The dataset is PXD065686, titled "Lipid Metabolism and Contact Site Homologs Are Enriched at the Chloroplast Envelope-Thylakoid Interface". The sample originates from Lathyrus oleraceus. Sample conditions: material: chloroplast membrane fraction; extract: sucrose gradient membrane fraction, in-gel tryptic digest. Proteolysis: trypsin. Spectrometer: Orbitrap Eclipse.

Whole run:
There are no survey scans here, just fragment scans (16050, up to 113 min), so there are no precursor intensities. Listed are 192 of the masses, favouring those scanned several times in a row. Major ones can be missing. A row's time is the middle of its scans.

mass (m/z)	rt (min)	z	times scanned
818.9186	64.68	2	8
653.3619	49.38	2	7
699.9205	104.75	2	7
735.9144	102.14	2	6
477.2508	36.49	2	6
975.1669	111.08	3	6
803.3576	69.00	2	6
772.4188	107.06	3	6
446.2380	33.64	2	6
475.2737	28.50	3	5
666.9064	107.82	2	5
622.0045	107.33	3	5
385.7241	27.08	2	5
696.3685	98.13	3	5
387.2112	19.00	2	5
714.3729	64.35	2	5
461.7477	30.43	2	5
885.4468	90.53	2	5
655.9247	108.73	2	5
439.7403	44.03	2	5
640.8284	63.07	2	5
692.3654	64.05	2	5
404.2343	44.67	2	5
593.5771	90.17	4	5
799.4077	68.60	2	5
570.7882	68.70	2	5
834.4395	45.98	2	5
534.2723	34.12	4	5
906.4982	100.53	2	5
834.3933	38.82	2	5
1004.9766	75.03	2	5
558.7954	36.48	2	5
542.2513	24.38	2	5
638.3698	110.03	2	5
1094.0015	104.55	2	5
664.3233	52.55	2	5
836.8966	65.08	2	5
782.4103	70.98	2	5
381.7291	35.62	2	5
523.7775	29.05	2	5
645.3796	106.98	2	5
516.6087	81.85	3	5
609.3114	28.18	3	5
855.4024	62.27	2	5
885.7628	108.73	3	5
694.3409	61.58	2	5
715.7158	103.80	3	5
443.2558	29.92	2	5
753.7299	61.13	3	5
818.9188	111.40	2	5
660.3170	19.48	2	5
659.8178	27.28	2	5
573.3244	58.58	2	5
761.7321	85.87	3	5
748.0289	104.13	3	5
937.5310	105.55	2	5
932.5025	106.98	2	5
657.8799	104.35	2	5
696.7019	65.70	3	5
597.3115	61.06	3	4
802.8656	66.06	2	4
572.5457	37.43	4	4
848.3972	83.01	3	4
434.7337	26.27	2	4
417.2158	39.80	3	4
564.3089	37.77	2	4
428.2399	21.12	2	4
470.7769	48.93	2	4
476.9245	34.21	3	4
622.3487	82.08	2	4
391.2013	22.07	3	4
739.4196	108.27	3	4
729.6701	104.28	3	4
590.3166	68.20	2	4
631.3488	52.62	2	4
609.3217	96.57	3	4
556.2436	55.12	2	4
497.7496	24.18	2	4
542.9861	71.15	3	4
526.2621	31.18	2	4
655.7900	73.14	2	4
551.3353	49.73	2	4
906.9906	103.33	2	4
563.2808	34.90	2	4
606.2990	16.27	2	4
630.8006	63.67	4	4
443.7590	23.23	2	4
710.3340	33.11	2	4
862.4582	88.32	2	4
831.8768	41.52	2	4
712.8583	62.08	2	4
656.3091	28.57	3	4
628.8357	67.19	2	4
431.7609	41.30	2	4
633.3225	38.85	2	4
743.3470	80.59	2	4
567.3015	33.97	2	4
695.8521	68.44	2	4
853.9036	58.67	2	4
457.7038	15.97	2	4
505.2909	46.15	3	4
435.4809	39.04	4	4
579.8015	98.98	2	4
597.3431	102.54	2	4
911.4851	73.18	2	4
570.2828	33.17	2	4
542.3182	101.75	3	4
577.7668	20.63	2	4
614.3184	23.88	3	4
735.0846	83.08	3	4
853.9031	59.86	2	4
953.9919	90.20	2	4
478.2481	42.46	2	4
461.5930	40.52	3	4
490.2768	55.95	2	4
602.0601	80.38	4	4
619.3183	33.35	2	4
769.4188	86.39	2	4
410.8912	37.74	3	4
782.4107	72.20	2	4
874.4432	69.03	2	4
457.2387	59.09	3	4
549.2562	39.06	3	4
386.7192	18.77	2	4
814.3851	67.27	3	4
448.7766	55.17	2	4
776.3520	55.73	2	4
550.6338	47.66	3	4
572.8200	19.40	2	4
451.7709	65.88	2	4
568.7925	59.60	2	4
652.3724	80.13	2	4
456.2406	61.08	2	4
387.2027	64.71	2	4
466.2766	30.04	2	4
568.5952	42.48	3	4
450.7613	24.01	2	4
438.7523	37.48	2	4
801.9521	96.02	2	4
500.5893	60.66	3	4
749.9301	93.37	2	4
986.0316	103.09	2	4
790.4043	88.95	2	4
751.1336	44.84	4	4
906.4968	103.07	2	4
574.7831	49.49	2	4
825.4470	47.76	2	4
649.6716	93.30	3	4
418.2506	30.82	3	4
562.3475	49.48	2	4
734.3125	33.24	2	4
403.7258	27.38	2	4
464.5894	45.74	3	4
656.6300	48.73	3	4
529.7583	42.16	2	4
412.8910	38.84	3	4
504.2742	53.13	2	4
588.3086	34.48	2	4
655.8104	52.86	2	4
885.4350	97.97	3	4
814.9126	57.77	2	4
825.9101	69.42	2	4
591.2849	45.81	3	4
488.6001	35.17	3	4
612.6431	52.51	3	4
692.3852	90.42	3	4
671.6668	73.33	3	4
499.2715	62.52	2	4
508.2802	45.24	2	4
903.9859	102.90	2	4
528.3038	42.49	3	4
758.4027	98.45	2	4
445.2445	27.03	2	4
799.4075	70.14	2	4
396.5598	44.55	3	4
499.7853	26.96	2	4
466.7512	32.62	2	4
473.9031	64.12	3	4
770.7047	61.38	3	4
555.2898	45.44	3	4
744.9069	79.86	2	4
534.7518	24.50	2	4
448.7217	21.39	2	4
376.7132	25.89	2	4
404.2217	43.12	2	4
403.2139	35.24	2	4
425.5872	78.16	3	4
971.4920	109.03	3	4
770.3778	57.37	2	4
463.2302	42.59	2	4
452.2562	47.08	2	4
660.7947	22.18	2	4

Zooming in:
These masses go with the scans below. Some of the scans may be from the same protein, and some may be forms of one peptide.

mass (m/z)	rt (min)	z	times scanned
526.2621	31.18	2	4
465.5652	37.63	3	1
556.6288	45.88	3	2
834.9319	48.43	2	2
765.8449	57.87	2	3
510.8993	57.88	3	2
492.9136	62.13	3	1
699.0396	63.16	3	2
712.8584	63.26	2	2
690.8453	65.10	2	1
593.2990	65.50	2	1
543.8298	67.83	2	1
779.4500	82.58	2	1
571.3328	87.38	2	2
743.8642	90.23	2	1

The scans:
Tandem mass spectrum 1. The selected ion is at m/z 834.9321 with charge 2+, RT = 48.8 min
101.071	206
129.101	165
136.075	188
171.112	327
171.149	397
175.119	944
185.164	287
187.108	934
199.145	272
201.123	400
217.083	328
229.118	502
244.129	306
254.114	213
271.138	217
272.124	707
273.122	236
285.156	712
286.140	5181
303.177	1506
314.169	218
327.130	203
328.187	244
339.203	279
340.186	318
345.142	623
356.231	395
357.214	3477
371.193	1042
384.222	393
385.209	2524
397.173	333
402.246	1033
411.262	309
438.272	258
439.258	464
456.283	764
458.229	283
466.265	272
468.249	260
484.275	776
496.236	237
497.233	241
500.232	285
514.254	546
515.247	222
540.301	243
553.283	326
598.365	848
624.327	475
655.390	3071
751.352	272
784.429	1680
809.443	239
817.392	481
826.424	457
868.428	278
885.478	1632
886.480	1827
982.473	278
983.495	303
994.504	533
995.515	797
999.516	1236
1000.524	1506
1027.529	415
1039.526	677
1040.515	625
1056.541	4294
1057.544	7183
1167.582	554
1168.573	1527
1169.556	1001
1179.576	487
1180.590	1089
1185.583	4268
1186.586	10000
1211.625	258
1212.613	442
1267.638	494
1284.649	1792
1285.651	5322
Identified fragments:
175.119	y1
303.177	y2
402.246	y3
598.365	y5
655.390	y6
784.429	y7
885.478	y8
999.516	y9
1056.541	y10
1185.583	y11
1284.649	y12
171.112	b2
286.140	b3
385.209	b4
484.275	b5
1167.582	y11-H2O
466.265	b5-H2O
357.214	a4
456.283	a5
826.424	precursor-NH3++
171.149	int. VV-CO
199.145	int. VV
201.123	int. VE-CO
229.118	int. VE
272.124	int. GN[+0.9840]V
314.169	int. N[+0.9840]VV
327.130	int. NTE-H2O
328.187	int. VVE
345.142	int. NTE
371.193	int. GN[+0.9840]VV
101.071	immonium Q
886.480	y8 13C
1000.524	y9 13C
Call: LGN[+0.9840]VVEGNTEGPVVQR
Reliability: secure, 99%
Alternatives: none
From: Protein TOC75, chloroplastic (TOC75, Q43715)

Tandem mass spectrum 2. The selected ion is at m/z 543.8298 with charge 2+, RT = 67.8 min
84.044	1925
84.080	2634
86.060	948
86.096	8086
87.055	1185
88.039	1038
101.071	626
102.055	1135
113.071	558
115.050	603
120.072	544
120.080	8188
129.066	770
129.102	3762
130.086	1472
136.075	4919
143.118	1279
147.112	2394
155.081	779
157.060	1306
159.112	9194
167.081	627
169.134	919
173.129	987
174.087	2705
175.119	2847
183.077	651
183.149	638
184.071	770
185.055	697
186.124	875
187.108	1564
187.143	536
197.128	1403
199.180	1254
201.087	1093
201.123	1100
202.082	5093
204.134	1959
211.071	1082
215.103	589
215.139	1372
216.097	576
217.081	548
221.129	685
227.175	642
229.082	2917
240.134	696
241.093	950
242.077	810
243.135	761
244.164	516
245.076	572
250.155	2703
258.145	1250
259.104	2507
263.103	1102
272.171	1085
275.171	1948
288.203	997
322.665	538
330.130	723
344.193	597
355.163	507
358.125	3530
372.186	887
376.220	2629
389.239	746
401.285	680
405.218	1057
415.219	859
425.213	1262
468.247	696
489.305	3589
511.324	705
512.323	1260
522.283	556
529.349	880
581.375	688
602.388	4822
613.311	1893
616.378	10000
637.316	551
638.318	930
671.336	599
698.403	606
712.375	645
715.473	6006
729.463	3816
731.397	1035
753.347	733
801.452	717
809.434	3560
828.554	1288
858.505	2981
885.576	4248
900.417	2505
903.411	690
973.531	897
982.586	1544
Identified fragments:
147.112	y1
204.134	y2
275.171	y3
376.220	y4
489.305	y5
602.388	y6
715.473	y7
828.554	y8
885.576	y9
202.082	b2
259.104	b3
372.186	b4
129.102	y1-H2O
130.086	y1-NH3
186.124	y2-H2O
187.108	y2-NH3
258.145	y3-NH3
184.071	b2-H2O
185.055	b2-NH3
241.093	b3-H2O
242.077	b3-NH3
355.163	b4-NH3
468.247	b5-NH3
87.055	a1
174.087	a2
344.193	a4
84.080	immonium K-NH3
86.096	immonium L/I
Call: NSGLLILTAGK
Reliability: secure, 99%
Alternatives: none
From: acetylornithine transaminase (KIW84_034826, A0A9D5B529)

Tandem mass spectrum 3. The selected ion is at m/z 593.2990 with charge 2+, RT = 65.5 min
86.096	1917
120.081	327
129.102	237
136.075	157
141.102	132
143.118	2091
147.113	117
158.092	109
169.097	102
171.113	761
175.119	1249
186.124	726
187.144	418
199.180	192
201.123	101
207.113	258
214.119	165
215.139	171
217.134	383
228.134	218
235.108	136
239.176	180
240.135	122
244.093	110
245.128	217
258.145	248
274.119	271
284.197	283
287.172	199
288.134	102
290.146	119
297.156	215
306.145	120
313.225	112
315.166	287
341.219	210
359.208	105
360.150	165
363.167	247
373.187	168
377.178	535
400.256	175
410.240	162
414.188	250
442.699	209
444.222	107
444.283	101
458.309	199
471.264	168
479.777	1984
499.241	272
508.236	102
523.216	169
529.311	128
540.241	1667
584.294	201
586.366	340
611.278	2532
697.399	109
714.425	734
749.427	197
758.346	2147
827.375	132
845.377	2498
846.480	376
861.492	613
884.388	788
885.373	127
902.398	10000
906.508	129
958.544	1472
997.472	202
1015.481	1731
Identified fragments:
175.119	y1
290.146	y2
611.278	y5
306.145	y5++
758.346	y6
845.377	y7
902.398	y8
1015.481	y9
171.113	b2
284.197	b3
341.219	b4
158.092	y1-NH3
373.187	y3-H2O
827.375	y7-H2O
414.188	y7-H2O++
884.388	y8-H2O
885.373	y8-NH3
442.699	y8-H2O++
997.472	y9-H2O
499.241	y9-H2O++
410.240	b5-H2O
143.118	a2
313.225	a4
584.294	precursor-H2O++
207.113	int. SF-CO
235.108	int. SF
240.135	int. LGS-H2O
258.145	int. LGS
86.096	immonium L/I
120.081	immonium F
136.075	immonium Y
Call: AVLGSFYGTDR
Reliability: favoured, 70%
Alternatives: ALVGSFYGTDR [outside chance, 5%]
The order of two neighbouring residues is in doubt.
Probable second peptide in the scan: AGVPFQQGLIR, 2+, precursor 593.34. Ions: b3 228.134, y4 458.309, y5 586.366, y6 714.425, y7 861.492, y8 958.544

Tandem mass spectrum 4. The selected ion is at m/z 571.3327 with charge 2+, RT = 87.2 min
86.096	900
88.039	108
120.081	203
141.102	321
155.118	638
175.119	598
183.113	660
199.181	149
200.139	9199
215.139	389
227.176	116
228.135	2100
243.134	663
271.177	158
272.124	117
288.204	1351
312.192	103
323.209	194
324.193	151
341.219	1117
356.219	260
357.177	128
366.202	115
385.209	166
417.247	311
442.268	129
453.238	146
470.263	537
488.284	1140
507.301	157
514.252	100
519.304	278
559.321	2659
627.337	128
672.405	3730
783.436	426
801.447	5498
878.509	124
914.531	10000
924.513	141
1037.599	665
Identified fragments:
175.119	y1
288.204	y2
417.247	y3
488.284	y4
559.321	y5
672.405	y6
801.447	y7
914.531	y8
228.135	b2
341.219	b3
470.263	b4
271.177	y2-NH3
783.436	y7-H2O
323.209	b3-H2O
324.193	b3-NH3
453.238	b4-NH3
200.139	a2
442.268	a4
199.181	int. IL-CO
215.139	int. LE-CO
227.176	int. IL
243.134	int. LE
272.124	int. AAE
356.219	int. ILE
385.209	int. ELAA
86.096	immonium L/I
Call: NILELAAEIR
Reliability: secure, 99%
Alternatives: none
From: Protein TOC75, chloroplastic (TOC75, Q43715)

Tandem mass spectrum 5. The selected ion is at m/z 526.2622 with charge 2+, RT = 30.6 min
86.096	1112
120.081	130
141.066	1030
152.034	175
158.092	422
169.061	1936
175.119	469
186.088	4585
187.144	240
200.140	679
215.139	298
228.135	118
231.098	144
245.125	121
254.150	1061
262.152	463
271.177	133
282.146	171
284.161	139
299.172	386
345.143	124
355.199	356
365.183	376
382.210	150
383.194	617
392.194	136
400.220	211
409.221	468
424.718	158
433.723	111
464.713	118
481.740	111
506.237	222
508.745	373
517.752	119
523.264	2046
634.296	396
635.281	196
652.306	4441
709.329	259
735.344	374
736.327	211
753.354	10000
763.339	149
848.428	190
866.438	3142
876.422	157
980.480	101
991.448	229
Identified fragments:
175.119	y1
262.152	y2
409.221	y3
523.264	y4
652.306	y5
753.354	y6
866.438	y7
433.723	y7++
980.480	y8
186.088	b2
299.172	b3
400.220	b4
245.125	y2-NH3
392.194	y3-NH3
506.237	y4-NH3
634.296	y5-H2O
635.281	y5-NH3
735.344	y6-H2O
736.327	y6-NH3
848.428	y7-H2O
424.718	y7-H2O++
481.740	y8-H2O++
169.061	b2-NH3
282.146	b3-NH3
382.210	b4-H2O
383.194	b4-NH3
158.092	a2
271.177	a3
517.752	precursor-NH3++
187.144	int. IT-CO
200.140	int. NI-CO
215.139	int. IT
228.135	int. NI
231.098	int. TE
345.143	int. TEN
86.096	immonium L/I
120.081	immonium F
Call: ANITENFSR
Reliability: secure, 99%
Alternatives: none
From: Protein TOC75, chloroplastic (TOC75, Q43715)

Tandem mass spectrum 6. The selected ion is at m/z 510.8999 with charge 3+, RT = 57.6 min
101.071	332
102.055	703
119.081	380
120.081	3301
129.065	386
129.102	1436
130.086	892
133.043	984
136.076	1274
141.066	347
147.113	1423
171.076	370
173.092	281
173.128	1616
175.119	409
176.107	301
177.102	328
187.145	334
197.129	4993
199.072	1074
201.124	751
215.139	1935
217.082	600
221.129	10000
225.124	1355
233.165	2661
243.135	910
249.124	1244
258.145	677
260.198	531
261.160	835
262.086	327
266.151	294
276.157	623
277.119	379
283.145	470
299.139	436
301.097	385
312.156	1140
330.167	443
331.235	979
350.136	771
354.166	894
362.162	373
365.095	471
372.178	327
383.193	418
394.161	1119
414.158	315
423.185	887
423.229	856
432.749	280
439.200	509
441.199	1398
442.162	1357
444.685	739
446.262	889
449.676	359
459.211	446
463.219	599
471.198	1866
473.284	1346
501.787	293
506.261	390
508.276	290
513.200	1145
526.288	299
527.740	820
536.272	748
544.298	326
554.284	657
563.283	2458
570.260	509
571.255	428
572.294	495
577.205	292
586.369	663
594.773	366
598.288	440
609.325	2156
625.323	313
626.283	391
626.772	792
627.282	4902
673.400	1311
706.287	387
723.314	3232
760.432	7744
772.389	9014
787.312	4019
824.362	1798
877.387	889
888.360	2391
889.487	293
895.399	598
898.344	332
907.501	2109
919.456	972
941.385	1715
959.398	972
Identified fragments:
147.113	y1
276.157	y2
423.229	y3
570.260	y4
627.282	y5
787.312	y6
394.161	y6++
888.360	y7
444.685	y7++
959.398	y8
243.135	b2
372.178	b3
459.211	b4
572.294	b5
129.102	y1-H2O
130.086	y1-NH3
258.145	y2-H2O
506.261	y4-CH4SO
277.119	y4-NH3++
563.283	y5-CH4SO
723.314	y6-CH4SO
362.162	y6-CH4SO++
824.362	y7-CH4SO
895.399	y8-CH4SO
941.385	y8-H2O
471.198	y8-H2O++
527.740	y9-H2O++
571.255	y10-H2O++
225.124	b2-H2O
354.166	b3-H2O
441.199	b4-H2O
554.284	b5-H2O
625.323	b6-H2O
102.055	a1
215.139	a2
544.298	a5
312.156	int. LES-H2O
330.167	int. LES
365.095	int. C[+57.0215]GM[+15.9949]
120.081	immonium F
133.043	immonium C(cam)
Call: ELESLATC[+57.0215]GM[+15.9949]FEK
Reliability: secure, 99%
Alternatives: none
From: Protein TOC75, chloroplastic (TOC75, Q43715)
Probable second peptide in the scan: TFYYDALK, 2+, precursor 510.76. Ions: b2 249.124, y2 260.198, y3 331.235, y4 446.262, y5 609.325, y6 772.389, y7 919.456

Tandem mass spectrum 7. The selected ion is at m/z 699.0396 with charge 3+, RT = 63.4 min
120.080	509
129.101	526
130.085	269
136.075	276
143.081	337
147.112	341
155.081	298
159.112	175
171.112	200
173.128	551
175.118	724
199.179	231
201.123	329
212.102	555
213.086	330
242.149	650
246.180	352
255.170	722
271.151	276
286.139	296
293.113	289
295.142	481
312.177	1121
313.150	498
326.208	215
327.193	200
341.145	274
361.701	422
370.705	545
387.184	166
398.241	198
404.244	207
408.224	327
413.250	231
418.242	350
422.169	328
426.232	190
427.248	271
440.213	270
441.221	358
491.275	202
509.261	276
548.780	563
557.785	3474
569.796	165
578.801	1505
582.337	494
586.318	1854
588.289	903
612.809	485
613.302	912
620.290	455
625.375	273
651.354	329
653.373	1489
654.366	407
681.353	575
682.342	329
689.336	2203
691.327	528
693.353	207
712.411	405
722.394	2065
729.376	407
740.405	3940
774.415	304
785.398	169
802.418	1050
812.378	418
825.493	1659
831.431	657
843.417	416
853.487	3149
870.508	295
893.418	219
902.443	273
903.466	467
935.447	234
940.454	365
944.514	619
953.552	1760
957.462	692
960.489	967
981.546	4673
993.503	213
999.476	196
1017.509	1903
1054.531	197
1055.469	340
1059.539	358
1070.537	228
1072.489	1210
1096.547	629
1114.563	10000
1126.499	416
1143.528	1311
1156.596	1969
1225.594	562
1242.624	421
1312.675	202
Identified fragments:
175.118	y1
312.177	y2
441.221	y3
588.289	y4
689.336	y5
802.418	y6
903.466	y7
960.489	y8
1017.509	y9
509.261	y9++
1114.563	y10
557.785	y10++
1242.624	y11
271.151	b3
582.337	b6
653.373	b7
327.193	b7++
740.405	b8
370.705	b8++
853.487	b9
427.248	b9++
981.546	b10
491.275	b10++
785.398	y6-NH3
1096.547	y10-H2O
548.780	y10-H2O++
1225.594	y11-NH3
612.809	y11-H2O++
613.302	y11-NH3++
722.394	b8-H2O
361.701	b8-H2O++
418.242	b9-H2O++
625.375	a7
712.411	a8
825.493	a9
953.552	a10
155.081	int. PG
173.128	int. SL-CO
201.123	int. SL
212.102	int. PGG
242.149	int. LQ
313.150	int. PGGT
426.232	int. SLQP
120.080	immonium F
Call: GGRPTLASLQPGGTITFEHR
Reliability: secure, 99%
Alternatives: none
From: Protein TOC75, chloroplastic (TOC75, Q43715)

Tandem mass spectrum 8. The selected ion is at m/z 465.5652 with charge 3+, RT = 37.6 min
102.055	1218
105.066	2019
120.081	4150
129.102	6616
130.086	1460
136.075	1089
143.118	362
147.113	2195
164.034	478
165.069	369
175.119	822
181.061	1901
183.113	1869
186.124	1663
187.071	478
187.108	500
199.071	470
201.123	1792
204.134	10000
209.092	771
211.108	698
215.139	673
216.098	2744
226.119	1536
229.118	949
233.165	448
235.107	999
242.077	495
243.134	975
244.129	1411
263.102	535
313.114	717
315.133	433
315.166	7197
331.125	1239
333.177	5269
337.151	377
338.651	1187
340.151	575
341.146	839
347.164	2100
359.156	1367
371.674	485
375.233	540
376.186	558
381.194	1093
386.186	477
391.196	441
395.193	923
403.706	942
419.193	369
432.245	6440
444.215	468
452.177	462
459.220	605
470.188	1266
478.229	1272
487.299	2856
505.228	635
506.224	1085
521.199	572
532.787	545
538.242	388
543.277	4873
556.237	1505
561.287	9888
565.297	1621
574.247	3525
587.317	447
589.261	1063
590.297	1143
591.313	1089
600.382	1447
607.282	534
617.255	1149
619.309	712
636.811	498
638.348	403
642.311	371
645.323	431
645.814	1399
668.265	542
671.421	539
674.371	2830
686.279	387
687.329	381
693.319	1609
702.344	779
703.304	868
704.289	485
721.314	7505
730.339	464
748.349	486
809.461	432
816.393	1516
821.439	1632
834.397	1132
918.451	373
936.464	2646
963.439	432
Identified fragments:
147.113	y1
204.134	y2
333.177	y3
432.245	y4
561.287	y5
674.371	y6
821.439	y7
936.464	y8
532.787	y9++
590.297	y10++
216.098	b2
331.125	b3
459.220	b4
574.247	b5
721.314	b6
834.397	b7
963.439	b8
129.102	y1-H2O
130.086	y1-NH3
186.124	y2-H2O
187.108	y2-NH3
315.166	y3-H2O
543.277	y5-H2O
918.451	y8-H2O
645.323	y11-H2O++
645.814	y11-NH3++
199.071	b2-NH3
313.114	b3-H2O
556.237	b5-H2O
703.304	b6-H2O
704.289	b6-NH3
816.393	b7-H2O
693.319	a6
187.071	int. EG
201.123	int. EV-CO
211.108	int. EV-H2O
215.139	int. LE-CO
229.118	int. EV
235.107	int. DF-CO
243.134	int. LE
244.129	int. DK
263.102	int. DF
359.156	int. DKD
376.186	int. DFL
391.196	int. KDF
505.228	int. DFLE
506.224	int. DKDF
102.055	immonium E
120.081	immonium F
Call: SQDKDFLEVEGK
Reliability: secure, 99%
Alternatives: none
From: Rhodanese-like domain-containing protein 10 (KIW84_076704, A0A9D4VZX6)

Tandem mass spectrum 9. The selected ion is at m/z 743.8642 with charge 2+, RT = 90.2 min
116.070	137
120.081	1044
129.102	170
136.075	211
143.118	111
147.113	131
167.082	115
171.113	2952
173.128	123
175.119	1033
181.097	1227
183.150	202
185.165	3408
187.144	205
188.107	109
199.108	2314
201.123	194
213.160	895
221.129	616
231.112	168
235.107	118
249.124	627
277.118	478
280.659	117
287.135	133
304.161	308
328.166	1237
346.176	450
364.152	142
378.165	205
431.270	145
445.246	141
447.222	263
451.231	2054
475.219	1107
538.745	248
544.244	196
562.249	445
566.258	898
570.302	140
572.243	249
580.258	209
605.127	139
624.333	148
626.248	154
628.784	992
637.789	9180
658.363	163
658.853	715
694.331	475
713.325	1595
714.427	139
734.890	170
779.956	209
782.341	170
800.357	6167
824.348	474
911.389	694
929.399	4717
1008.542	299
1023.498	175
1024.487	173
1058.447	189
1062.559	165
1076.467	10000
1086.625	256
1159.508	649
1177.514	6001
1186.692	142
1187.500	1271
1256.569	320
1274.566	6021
Identified fragments:
175.119	y1
304.161	y2
451.231	y3
566.258	y4
713.325	y5
800.357	y6
929.399	y7
1076.467	y8
1177.514	y9
1274.566	y10
637.789	y10++
694.331	y11++
213.160	b2
287.135	y2-NH3
782.341	y6-H2O
911.389	y7-H2O
1159.508	y9-H2O
580.258	y9-H2O++
628.784	y10-H2O++
185.165	a2
171.113	int. PT-CO
181.097	int. PT-H2O
199.108	int. PT
221.129	int. TF-CO
231.112	int. TF-H2O
235.107	int. SF
249.124	int. TF
277.118	int. FE
328.166	int. PTF-H2O
346.176	int. PTF
364.152	int. FES
378.165	int. TFE
475.219	int. PTFE
562.249	int. PTFES
120.081	immonium F
Call: VLPTFESFDFER
Reliability: secure, 99%
Alternatives: none
From: Uncharacterized protein (KIW84_046320, A0A9D4XL04)

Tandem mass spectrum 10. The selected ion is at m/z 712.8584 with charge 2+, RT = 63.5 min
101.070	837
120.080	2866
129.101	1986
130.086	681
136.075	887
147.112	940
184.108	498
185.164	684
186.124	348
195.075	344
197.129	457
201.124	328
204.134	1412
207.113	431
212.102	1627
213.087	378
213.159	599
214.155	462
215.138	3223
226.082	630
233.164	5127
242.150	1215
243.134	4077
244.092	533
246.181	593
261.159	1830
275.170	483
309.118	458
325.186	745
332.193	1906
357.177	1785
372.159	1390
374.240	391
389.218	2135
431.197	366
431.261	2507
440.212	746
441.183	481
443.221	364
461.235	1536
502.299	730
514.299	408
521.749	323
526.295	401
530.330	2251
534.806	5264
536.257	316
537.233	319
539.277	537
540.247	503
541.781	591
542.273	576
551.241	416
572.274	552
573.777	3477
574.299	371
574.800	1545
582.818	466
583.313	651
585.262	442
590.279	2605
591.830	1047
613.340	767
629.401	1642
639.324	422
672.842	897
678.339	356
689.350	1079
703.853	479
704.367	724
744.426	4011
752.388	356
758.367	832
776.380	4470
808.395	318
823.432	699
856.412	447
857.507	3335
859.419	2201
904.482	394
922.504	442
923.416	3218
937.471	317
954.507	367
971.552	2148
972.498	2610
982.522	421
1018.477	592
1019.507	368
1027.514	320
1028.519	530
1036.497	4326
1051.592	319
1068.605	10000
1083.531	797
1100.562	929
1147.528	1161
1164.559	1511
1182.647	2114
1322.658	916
Identified fragments:
147.112	y1
204.134	y2
275.170	y3
332.193	y4
461.235	y5
590.279	y6
689.350	y7
776.380	y8
923.416	y9
1036.497	y10
1164.559	y11
639.324	y12++
261.159	b2
389.218	b3
502.299	b4
129.101	y1-H2O
130.086	y1-NH3
186.124	y2-H2O
443.221	y5-H2O
572.274	y6-H2O
758.367	y8-H2O
859.419	y9-CH4SO
972.498	y10-CH4SO
1018.477	y10-H2O
1100.562	y11-CH4SO
1147.528	y11-NH3
573.777	y11-H2O++
233.164	a2
703.853	precursor-H2O++
101.070	immonium Q
120.080	immonium F
Call: FLQLM[+15.9949]SVEEGAGK
Reliability: secure, 99%
Alternatives: none
From: Protein TOC75, chloroplastic (TOC75, Q43715)
Probable second peptide in the scan: LENPNLDVVGGAVK, 2+, precursor 712.89. Ions: b2 243.134, y2 246.181, b3 357.177, y4 374.240, y5 431.261, y6 530.330, y7 629.401, y8 744.426, y9 857.507, y10 971.552, y11 1068.605, y12 1182.647

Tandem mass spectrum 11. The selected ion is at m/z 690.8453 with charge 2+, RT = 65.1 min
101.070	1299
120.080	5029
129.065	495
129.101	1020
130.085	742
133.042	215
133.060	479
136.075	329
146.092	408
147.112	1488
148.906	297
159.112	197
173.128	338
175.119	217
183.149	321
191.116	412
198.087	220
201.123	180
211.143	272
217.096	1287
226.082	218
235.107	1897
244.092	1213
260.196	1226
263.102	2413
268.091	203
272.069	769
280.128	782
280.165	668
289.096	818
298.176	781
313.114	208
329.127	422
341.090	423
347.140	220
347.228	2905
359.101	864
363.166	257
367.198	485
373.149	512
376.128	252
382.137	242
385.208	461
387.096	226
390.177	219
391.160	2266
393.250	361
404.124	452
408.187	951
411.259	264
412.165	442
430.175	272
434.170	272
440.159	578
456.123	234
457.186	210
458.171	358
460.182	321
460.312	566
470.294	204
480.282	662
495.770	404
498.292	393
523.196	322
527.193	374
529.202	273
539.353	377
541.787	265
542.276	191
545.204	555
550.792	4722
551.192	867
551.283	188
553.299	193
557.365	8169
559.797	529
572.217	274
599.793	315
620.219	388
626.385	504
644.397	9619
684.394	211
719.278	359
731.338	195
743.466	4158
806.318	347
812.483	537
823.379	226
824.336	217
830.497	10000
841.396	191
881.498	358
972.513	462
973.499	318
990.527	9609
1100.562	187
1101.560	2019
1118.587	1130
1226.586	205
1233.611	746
Identified fragments:
147.112	y1
260.196	y2
347.228	y3
460.312	y4
557.365	y5
644.397	y6
743.466	y7
830.497	y8
990.527	y9
495.770	y9++
1118.587	y10
559.797	y10++
1233.611	y11
263.102	b2
391.160	b3
551.192	b4
129.101	y1-H2O
130.085	y1-NH3
539.353	y5-H2O
626.385	y6-H2O
812.483	y8-H2O
972.513	y9-H2O
973.499	y9-NH3
1101.560	y10-NH3
550.792	y10-H2O++
551.283	y10-NH3++
373.149	b3-H2O
620.219	b5-H2O
719.278	b6-H2O
806.318	b7-H2O
235.107	a2
363.166	a3
523.196	a4
173.128	int. LS-CO
183.149	int. PL-CO
201.123	int. LS
211.143	int. PL
244.092	int. DQ
280.165	int. SPL-H2O
289.096	int. QC[+57.0215]
298.176	int. SPL
329.127	int. C[+57.0215]SV-H2O
347.140	int. C[+57.0215]SV
376.128	int. QC[+57.0215]S
385.208	int. SPLS
404.124	int. DQC[+57.0215]
411.259	int. PLSL
434.170	int. C[+57.0215]SVS
101.070	immonium Q
120.080	immonium F
133.042	immonium C(cam)
Call: FDQC[+57.0215]SVSPLSLK
Reliability: secure, 99%
Alternatives: none
From: ATP-dependent RNA helicase (KIW84_045452, A0A9D4XNA1)

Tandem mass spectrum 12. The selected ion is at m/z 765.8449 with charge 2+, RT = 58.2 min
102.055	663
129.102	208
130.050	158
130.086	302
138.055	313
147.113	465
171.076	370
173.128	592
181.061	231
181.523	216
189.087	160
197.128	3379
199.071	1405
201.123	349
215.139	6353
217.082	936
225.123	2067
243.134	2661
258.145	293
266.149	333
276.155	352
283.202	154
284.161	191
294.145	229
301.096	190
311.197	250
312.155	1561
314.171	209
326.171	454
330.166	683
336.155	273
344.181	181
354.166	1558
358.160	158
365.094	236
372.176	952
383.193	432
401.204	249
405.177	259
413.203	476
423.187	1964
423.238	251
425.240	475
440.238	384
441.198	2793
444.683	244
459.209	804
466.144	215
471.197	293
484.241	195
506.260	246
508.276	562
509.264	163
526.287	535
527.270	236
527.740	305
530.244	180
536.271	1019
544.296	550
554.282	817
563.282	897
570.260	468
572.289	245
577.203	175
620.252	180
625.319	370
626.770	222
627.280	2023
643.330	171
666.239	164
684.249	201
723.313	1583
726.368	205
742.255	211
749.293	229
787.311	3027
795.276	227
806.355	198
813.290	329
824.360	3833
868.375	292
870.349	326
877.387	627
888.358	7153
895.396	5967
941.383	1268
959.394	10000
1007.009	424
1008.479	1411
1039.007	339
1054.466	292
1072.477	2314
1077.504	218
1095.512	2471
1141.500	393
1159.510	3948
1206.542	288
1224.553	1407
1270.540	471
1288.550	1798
The same neutral mass as scan 6, in a different charge state. Shared peaks include scan 6's y1, y2, y4, y5, y6, y7, y7++ and y8.
Identified fragments:
147.113	y1
276.155	y2
570.260	y4
627.280	y5
787.311	y6
888.358	y7
444.683	y7++
959.394	y8
1072.477	y9
1159.510	y10
1288.550	y11
243.134	b2
372.176	b3
459.209	b4
572.289	b5
643.330	b6
129.102	y1-H2O
130.086	y1-NH3
258.145	y2-H2O
506.260	y4-CH4SO
563.282	y5-CH4SO
723.313	y6-CH4SO
824.360	y7-CH4SO
870.349	y7-H2O
895.396	y8-CH4SO
941.383	y8-H2O
471.197	y8-H2O++
1008.479	y9-CH4SO
1054.466	y9-H2O
527.740	y9-H2O++
1095.512	y10-CH4SO
1141.500	y10-H2O
1224.553	y11-CH4SO
1270.540	y11-H2O
225.123	b2-H2O
354.166	b3-H2O
441.198	b4-H2O
554.282	b5-H2O
625.319	b6-H2O
726.368	b7-H2O
102.055	a1
215.139	a2
344.181	a3
544.296	a5
173.128	int. SL-CO
189.087	int. ES-CO
199.071	int. ES-H2O
201.123	int. SL
217.082	int. ES
312.155	int. LES-H2O
330.166	int. LES
365.094	int. C[+57.0215]GM[+15.9949]
401.204	int. ESLA
466.144	int. TC[+57.0215]GM[+15.9949]
Call: ELESLATC[+57.0215]GM[+15.9949]FEK
Reliability: secure, 99%
Alternatives: none
From: Protein TOC75, chloroplastic (TOC75, Q43715)

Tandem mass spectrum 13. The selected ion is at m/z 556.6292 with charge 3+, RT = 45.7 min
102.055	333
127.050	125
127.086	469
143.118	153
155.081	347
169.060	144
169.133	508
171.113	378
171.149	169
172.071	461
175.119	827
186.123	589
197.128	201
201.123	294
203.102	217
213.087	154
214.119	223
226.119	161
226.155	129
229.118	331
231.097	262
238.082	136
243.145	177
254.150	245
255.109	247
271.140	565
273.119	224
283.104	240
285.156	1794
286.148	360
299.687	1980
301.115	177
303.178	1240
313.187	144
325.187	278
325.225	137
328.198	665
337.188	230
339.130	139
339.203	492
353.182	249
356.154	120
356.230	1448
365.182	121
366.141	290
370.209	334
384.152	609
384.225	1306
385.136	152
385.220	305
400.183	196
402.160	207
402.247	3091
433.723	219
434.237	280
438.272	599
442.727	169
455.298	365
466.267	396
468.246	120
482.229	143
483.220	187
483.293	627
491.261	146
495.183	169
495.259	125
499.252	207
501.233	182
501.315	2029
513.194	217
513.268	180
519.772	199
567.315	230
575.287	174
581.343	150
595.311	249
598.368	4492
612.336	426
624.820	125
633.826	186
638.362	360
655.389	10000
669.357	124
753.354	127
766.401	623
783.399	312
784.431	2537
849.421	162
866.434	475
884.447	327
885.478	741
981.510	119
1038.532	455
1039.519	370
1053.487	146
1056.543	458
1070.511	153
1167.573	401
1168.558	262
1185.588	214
Against scan 1, this peptide measures about 0.98 Da lighter. Shared peaks include that scan's y2, y3, y5, y6, y7, y8, y10 and y11. Moved by the same mass: scan 1's b3 to 285.156, b4 to 384.225, b5 to 483.293.
Identified fragments:
175.119	y1
303.178	y2
402.247	y3
501.315	y4
598.368	y5
299.687	y5++
655.389	y6
328.198	y6++
784.431	y7
885.478	y8
1056.543	y10
1185.588	y11
171.113	b2
285.156	b3
384.225	b4
483.293	b5
612.336	b6
669.357	b7
783.399	b8
884.447	b9
1070.511	b11
1167.573	b12
286.148	y2-NH3
385.220	y3-NH3
581.343	y5-NH3
638.362	y6-NH3
434.237	y8-H2O++
981.510	y9-H2O
491.261	y9-H2O++
1038.532	y10-H2O
1039.519	y10-NH3
519.772	y10-H2O++
1168.558	y11-NH3
633.826	y12-H2O++
466.267	b5-NH3
595.311	b6-NH3
866.434	b9-H2O
1053.487	b11-NH3
143.118	a2
356.230	a4
455.298	a5
127.086	int. GP-CO
155.081	int. GP
169.133	int. PV-CO
172.071	int. GN
186.123	int. NV-CO
197.128	int. PV
201.123	int. VE-CO
203.102	int. TE-CO
213.087	int. TE-H2O
214.119	int. NV
229.118	int. VE
231.097	int. TE
254.150	int. GPV
255.109	int. GNT-H2O
271.140	int. GNV
273.119	int. GNT
283.104	int. EGN-H2O
301.115	int. EGN
313.187	int. NVV
370.209	int. GNVV
400.183	int. VEGN
402.160	int. EGNT
102.055	immonium E
Call: LGNVVEGNTEGPVVQR
Reliability: secure, 99%
Alternatives: none
From: Protein TOC75, chloroplastic (TOC75, Q43715)

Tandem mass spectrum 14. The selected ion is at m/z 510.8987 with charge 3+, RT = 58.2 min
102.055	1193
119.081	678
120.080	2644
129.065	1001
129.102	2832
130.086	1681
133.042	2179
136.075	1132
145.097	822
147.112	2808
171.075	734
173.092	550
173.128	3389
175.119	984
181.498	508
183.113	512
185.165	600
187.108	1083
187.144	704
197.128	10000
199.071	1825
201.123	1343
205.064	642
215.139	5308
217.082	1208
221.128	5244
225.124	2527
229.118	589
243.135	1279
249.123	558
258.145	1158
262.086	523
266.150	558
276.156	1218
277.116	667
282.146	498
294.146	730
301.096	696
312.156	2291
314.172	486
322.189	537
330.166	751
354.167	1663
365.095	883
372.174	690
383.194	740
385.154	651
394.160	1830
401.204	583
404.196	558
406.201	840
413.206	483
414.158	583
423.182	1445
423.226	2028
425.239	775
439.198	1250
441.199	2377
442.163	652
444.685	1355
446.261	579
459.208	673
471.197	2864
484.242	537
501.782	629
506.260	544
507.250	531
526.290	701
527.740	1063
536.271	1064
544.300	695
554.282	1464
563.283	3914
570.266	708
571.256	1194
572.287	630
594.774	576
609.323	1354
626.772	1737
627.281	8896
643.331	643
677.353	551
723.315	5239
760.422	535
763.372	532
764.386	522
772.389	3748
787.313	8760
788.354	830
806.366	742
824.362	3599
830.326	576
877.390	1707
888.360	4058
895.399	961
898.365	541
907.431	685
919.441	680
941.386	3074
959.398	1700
Same neutral mass as scan 12, in a different charge state and at about the same time. Recurring here: scan 12's y1, y2, y4, y5, y6, y7, y7++ and y8.
Identified fragments:
147.112	y1
276.156	y2
423.226	y3
570.266	y4
627.281	y5
787.313	y6
394.160	y6++
888.360	y7
444.685	y7++
959.398	y8
243.135	b2
372.174	b3
459.208	b4
643.331	b6
129.102	y1-H2O
130.086	y1-NH3
258.145	y2-H2O
406.201	y3-NH3
506.260	y4-CH4SO
563.283	y5-CH4SO
723.315	y6-CH4SO
385.154	y6-H2O++
824.362	y7-CH4SO
895.399	y8-CH4SO
941.386	y8-H2O
471.197	y8-H2O++
527.740	y9-H2O++
571.256	y10-H2O++
225.124	b2-H2O
354.167	b3-H2O
441.199	b4-H2O
554.282	b5-H2O
102.055	a1
215.139	a2
145.097	int. AT-CO
173.092	int. AT
173.128	int. SL-CO
183.113	int. SL-H2O
199.071	int. ES-H2O
201.123	int. SL
205.064	int. GM[+15.9949]
217.082	int. ES
249.123	int. FE-CO
262.086	int. TC[+57.0215]
277.116	int. FE
312.156	int. LES-H2O
330.166	int. LES
365.095	int. C[+57.0215]GM[+15.9949]
401.204	int. ESLA
120.080	immonium F
133.042	immonium C(cam)
Call: ELESLATC[+57.0215]GM[+15.9949]FEK
Reliability: secure, 99%
Alternatives: none
From: Protein TOC75, chloroplastic (TOC75, Q43715)

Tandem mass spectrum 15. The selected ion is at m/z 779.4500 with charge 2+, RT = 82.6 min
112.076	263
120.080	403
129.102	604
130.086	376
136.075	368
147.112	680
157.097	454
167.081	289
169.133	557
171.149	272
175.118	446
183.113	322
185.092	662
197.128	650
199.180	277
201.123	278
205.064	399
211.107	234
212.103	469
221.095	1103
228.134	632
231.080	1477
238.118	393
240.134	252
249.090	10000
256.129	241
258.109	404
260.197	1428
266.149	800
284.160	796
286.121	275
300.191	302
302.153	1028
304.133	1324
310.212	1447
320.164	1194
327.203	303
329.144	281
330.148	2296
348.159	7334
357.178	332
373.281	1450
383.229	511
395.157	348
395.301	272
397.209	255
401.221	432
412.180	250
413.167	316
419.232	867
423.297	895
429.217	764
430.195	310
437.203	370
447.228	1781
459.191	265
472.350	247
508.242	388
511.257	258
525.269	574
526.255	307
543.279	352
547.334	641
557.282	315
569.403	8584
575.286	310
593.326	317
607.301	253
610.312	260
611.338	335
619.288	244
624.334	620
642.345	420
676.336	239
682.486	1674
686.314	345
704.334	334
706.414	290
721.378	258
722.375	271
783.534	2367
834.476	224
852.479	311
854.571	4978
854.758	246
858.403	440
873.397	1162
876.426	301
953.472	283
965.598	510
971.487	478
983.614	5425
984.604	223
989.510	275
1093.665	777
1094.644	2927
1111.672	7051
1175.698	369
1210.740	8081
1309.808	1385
Identified fragments:
147.112	y1
260.197	y2
373.281	y3
472.350	y4
569.403	y5
682.486	y6
783.534	y7
854.571	y8
983.614	y9
1111.672	y10
1210.740	y11
1309.808	y12
249.090	b2
348.159	b3
447.228	b4
575.286	b5
704.334	b6
129.102	y1-H2O
130.086	y1-NH3
965.598	y9-H2O
1093.665	y10-H2O
1094.644	y10-NH3
547.334	y10-H2O++
185.092	b2-CH4SO
231.080	b2-H2O
284.160	b3-CH4SO
330.148	b3-H2O
383.229	b4-CH4SO
429.217	b4-H2O
686.314	b6-H2O
858.403	b8-H2O
971.487	b9-H2O
221.095	a2
320.164	a3
419.232	a4
676.336	a6
169.133	int. PV-CO
183.113	int. TV-H2O
197.128	int. PV
201.123	int. TV
228.134	int. VQ
258.109	int. QE
300.191	int. TVV
310.212	int. LPV
327.203	int. VVQ
329.144	int. QEA
357.178	int. VQE
423.297	int. LPVI
430.195	int. QEAT
Call: M[+15.9949]TVVQEATLPVILK
Reliability: secure, 99%
Alternatives: none
From: ATP-dependent RNA helicase (KIW84_045452, A0A9D4XNA1)

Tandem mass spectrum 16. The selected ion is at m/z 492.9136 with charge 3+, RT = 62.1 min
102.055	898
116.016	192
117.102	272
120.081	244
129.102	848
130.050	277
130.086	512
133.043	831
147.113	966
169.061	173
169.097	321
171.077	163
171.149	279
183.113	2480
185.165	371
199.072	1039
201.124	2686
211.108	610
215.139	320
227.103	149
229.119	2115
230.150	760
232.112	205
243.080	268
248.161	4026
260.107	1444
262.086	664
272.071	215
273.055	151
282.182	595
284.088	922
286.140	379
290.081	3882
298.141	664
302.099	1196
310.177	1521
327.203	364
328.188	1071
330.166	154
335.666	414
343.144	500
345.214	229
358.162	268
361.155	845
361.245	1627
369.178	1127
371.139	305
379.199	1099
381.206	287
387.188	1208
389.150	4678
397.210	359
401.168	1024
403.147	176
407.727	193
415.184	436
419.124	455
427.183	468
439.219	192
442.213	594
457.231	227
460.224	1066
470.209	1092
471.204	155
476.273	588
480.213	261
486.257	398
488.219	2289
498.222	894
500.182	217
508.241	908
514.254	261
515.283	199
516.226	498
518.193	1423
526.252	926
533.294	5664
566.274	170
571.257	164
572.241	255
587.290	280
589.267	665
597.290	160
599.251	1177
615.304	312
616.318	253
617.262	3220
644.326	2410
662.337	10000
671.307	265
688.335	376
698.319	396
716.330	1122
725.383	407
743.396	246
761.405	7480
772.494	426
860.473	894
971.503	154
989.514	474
Identified fragments:
147.113	y1
248.161	y2
361.245	y3
476.273	y4
533.294	y5
662.337	y6
761.405	y7
381.206	y7++
860.473	y8
989.514	y9
229.119	b2
328.188	b3
488.219	b4
617.262	b5
716.330	b6
129.102	y1-H2O
130.086	y1-NH3
230.150	y2-H2O
515.283	y5-H2O
644.326	y6-H2O
743.396	y7-H2O
971.503	y9-H2O
486.257	y9-H2O++
566.274	y10-H2O++
211.108	b2-H2O
310.177	b3-H2O
470.209	b4-H2O
599.251	b5-H2O
698.319	b6-H2O
102.055	a1
201.124	a2
460.224	a4
589.267	a5
688.335	a6
215.139	int. IT
232.112	int. VC[+57.0215]-CO
260.107	int. VC[+57.0215]
262.086	int. C[+57.0215]E-CO
272.071	int. C[+57.0215]E-H2O
284.088	int. EGD-H2O
286.140	int. VEG
290.081	int. C[+57.0215]E
302.099	int. EGD
330.166	int. DIT
371.139	int. VC[+57.0215]E-H2O
387.188	int. GDIT
389.150	int. VC[+57.0215]E
401.168	int. VEGD
415.184	int. EGDI
457.231	int. EVVE
133.043	immonium C(cam)
Call: EVVC[+57.0215]EVVEGDITK
Reliability: secure, 99%
Alternatives: none
From: Protein TOC75, chloroplastic (TOC75, Q43715)

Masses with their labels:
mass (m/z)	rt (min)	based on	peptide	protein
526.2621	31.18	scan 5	ANITENFSR	TOC75
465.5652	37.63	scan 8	SQDKDFLEVEGK	Rhodanese-like domain-containing protein 10 (A0A9D4VZX6)
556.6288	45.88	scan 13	LGNVVEGNTEGPVVQR	TOC75
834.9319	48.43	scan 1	LGN[+0.9840]VVEGNTEGPVVQR	TOC75
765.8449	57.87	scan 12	ELESLATC[+57.0215]GM[+15.9949]FEK	TOC75
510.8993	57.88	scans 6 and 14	ELESLATC[+57.0215]GM[+15.9949]FEK	TOC75
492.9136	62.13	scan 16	EVVC[+57.0215]EVVEGDITK	TOC75
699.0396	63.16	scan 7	GGRPTLASLQPGGTITFEHR	TOC75
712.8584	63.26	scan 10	FLQLM[+15.9949]SVEEGAGK	TOC75
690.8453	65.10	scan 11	FDQC[+57.0215]SVSPLSLK	ATP-dependent RNA helicase (A0A9D4XNA1)
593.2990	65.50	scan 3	AVLGSFYGTDR (uncertain)	-
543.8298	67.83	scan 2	NSGLLILTAGK	acetylornithine transaminase (A0A9D5B529)
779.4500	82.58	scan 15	M[+15.9949]TVVQEATLPVILK	ATP-dependent RNA helicase (A0A9D4XNA1)
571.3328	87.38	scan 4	NILELAAEIR	TOC75
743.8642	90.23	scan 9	VLPTFESFDFER	Uncharacterized protein (A0A9D4XL04)

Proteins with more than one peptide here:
- Scans 1, 4, 5, 6, 7, 10, 12, 13, 14 and 16: 7 peptides of Protein TOC75, chloroplastic (TOC75, Q43715). These scans cover residues 203-215, 347-359, 368-383, 457-476, 558-566, 669-681 and 727-736 of its 809 residues.
- Scans 11 and 15: 2 peptides of ATP-dependent RNA helicase (KIW84_045452, A0A9D4XNA1). These scans cover residues 220-231 and 241-254 of its 686 residues.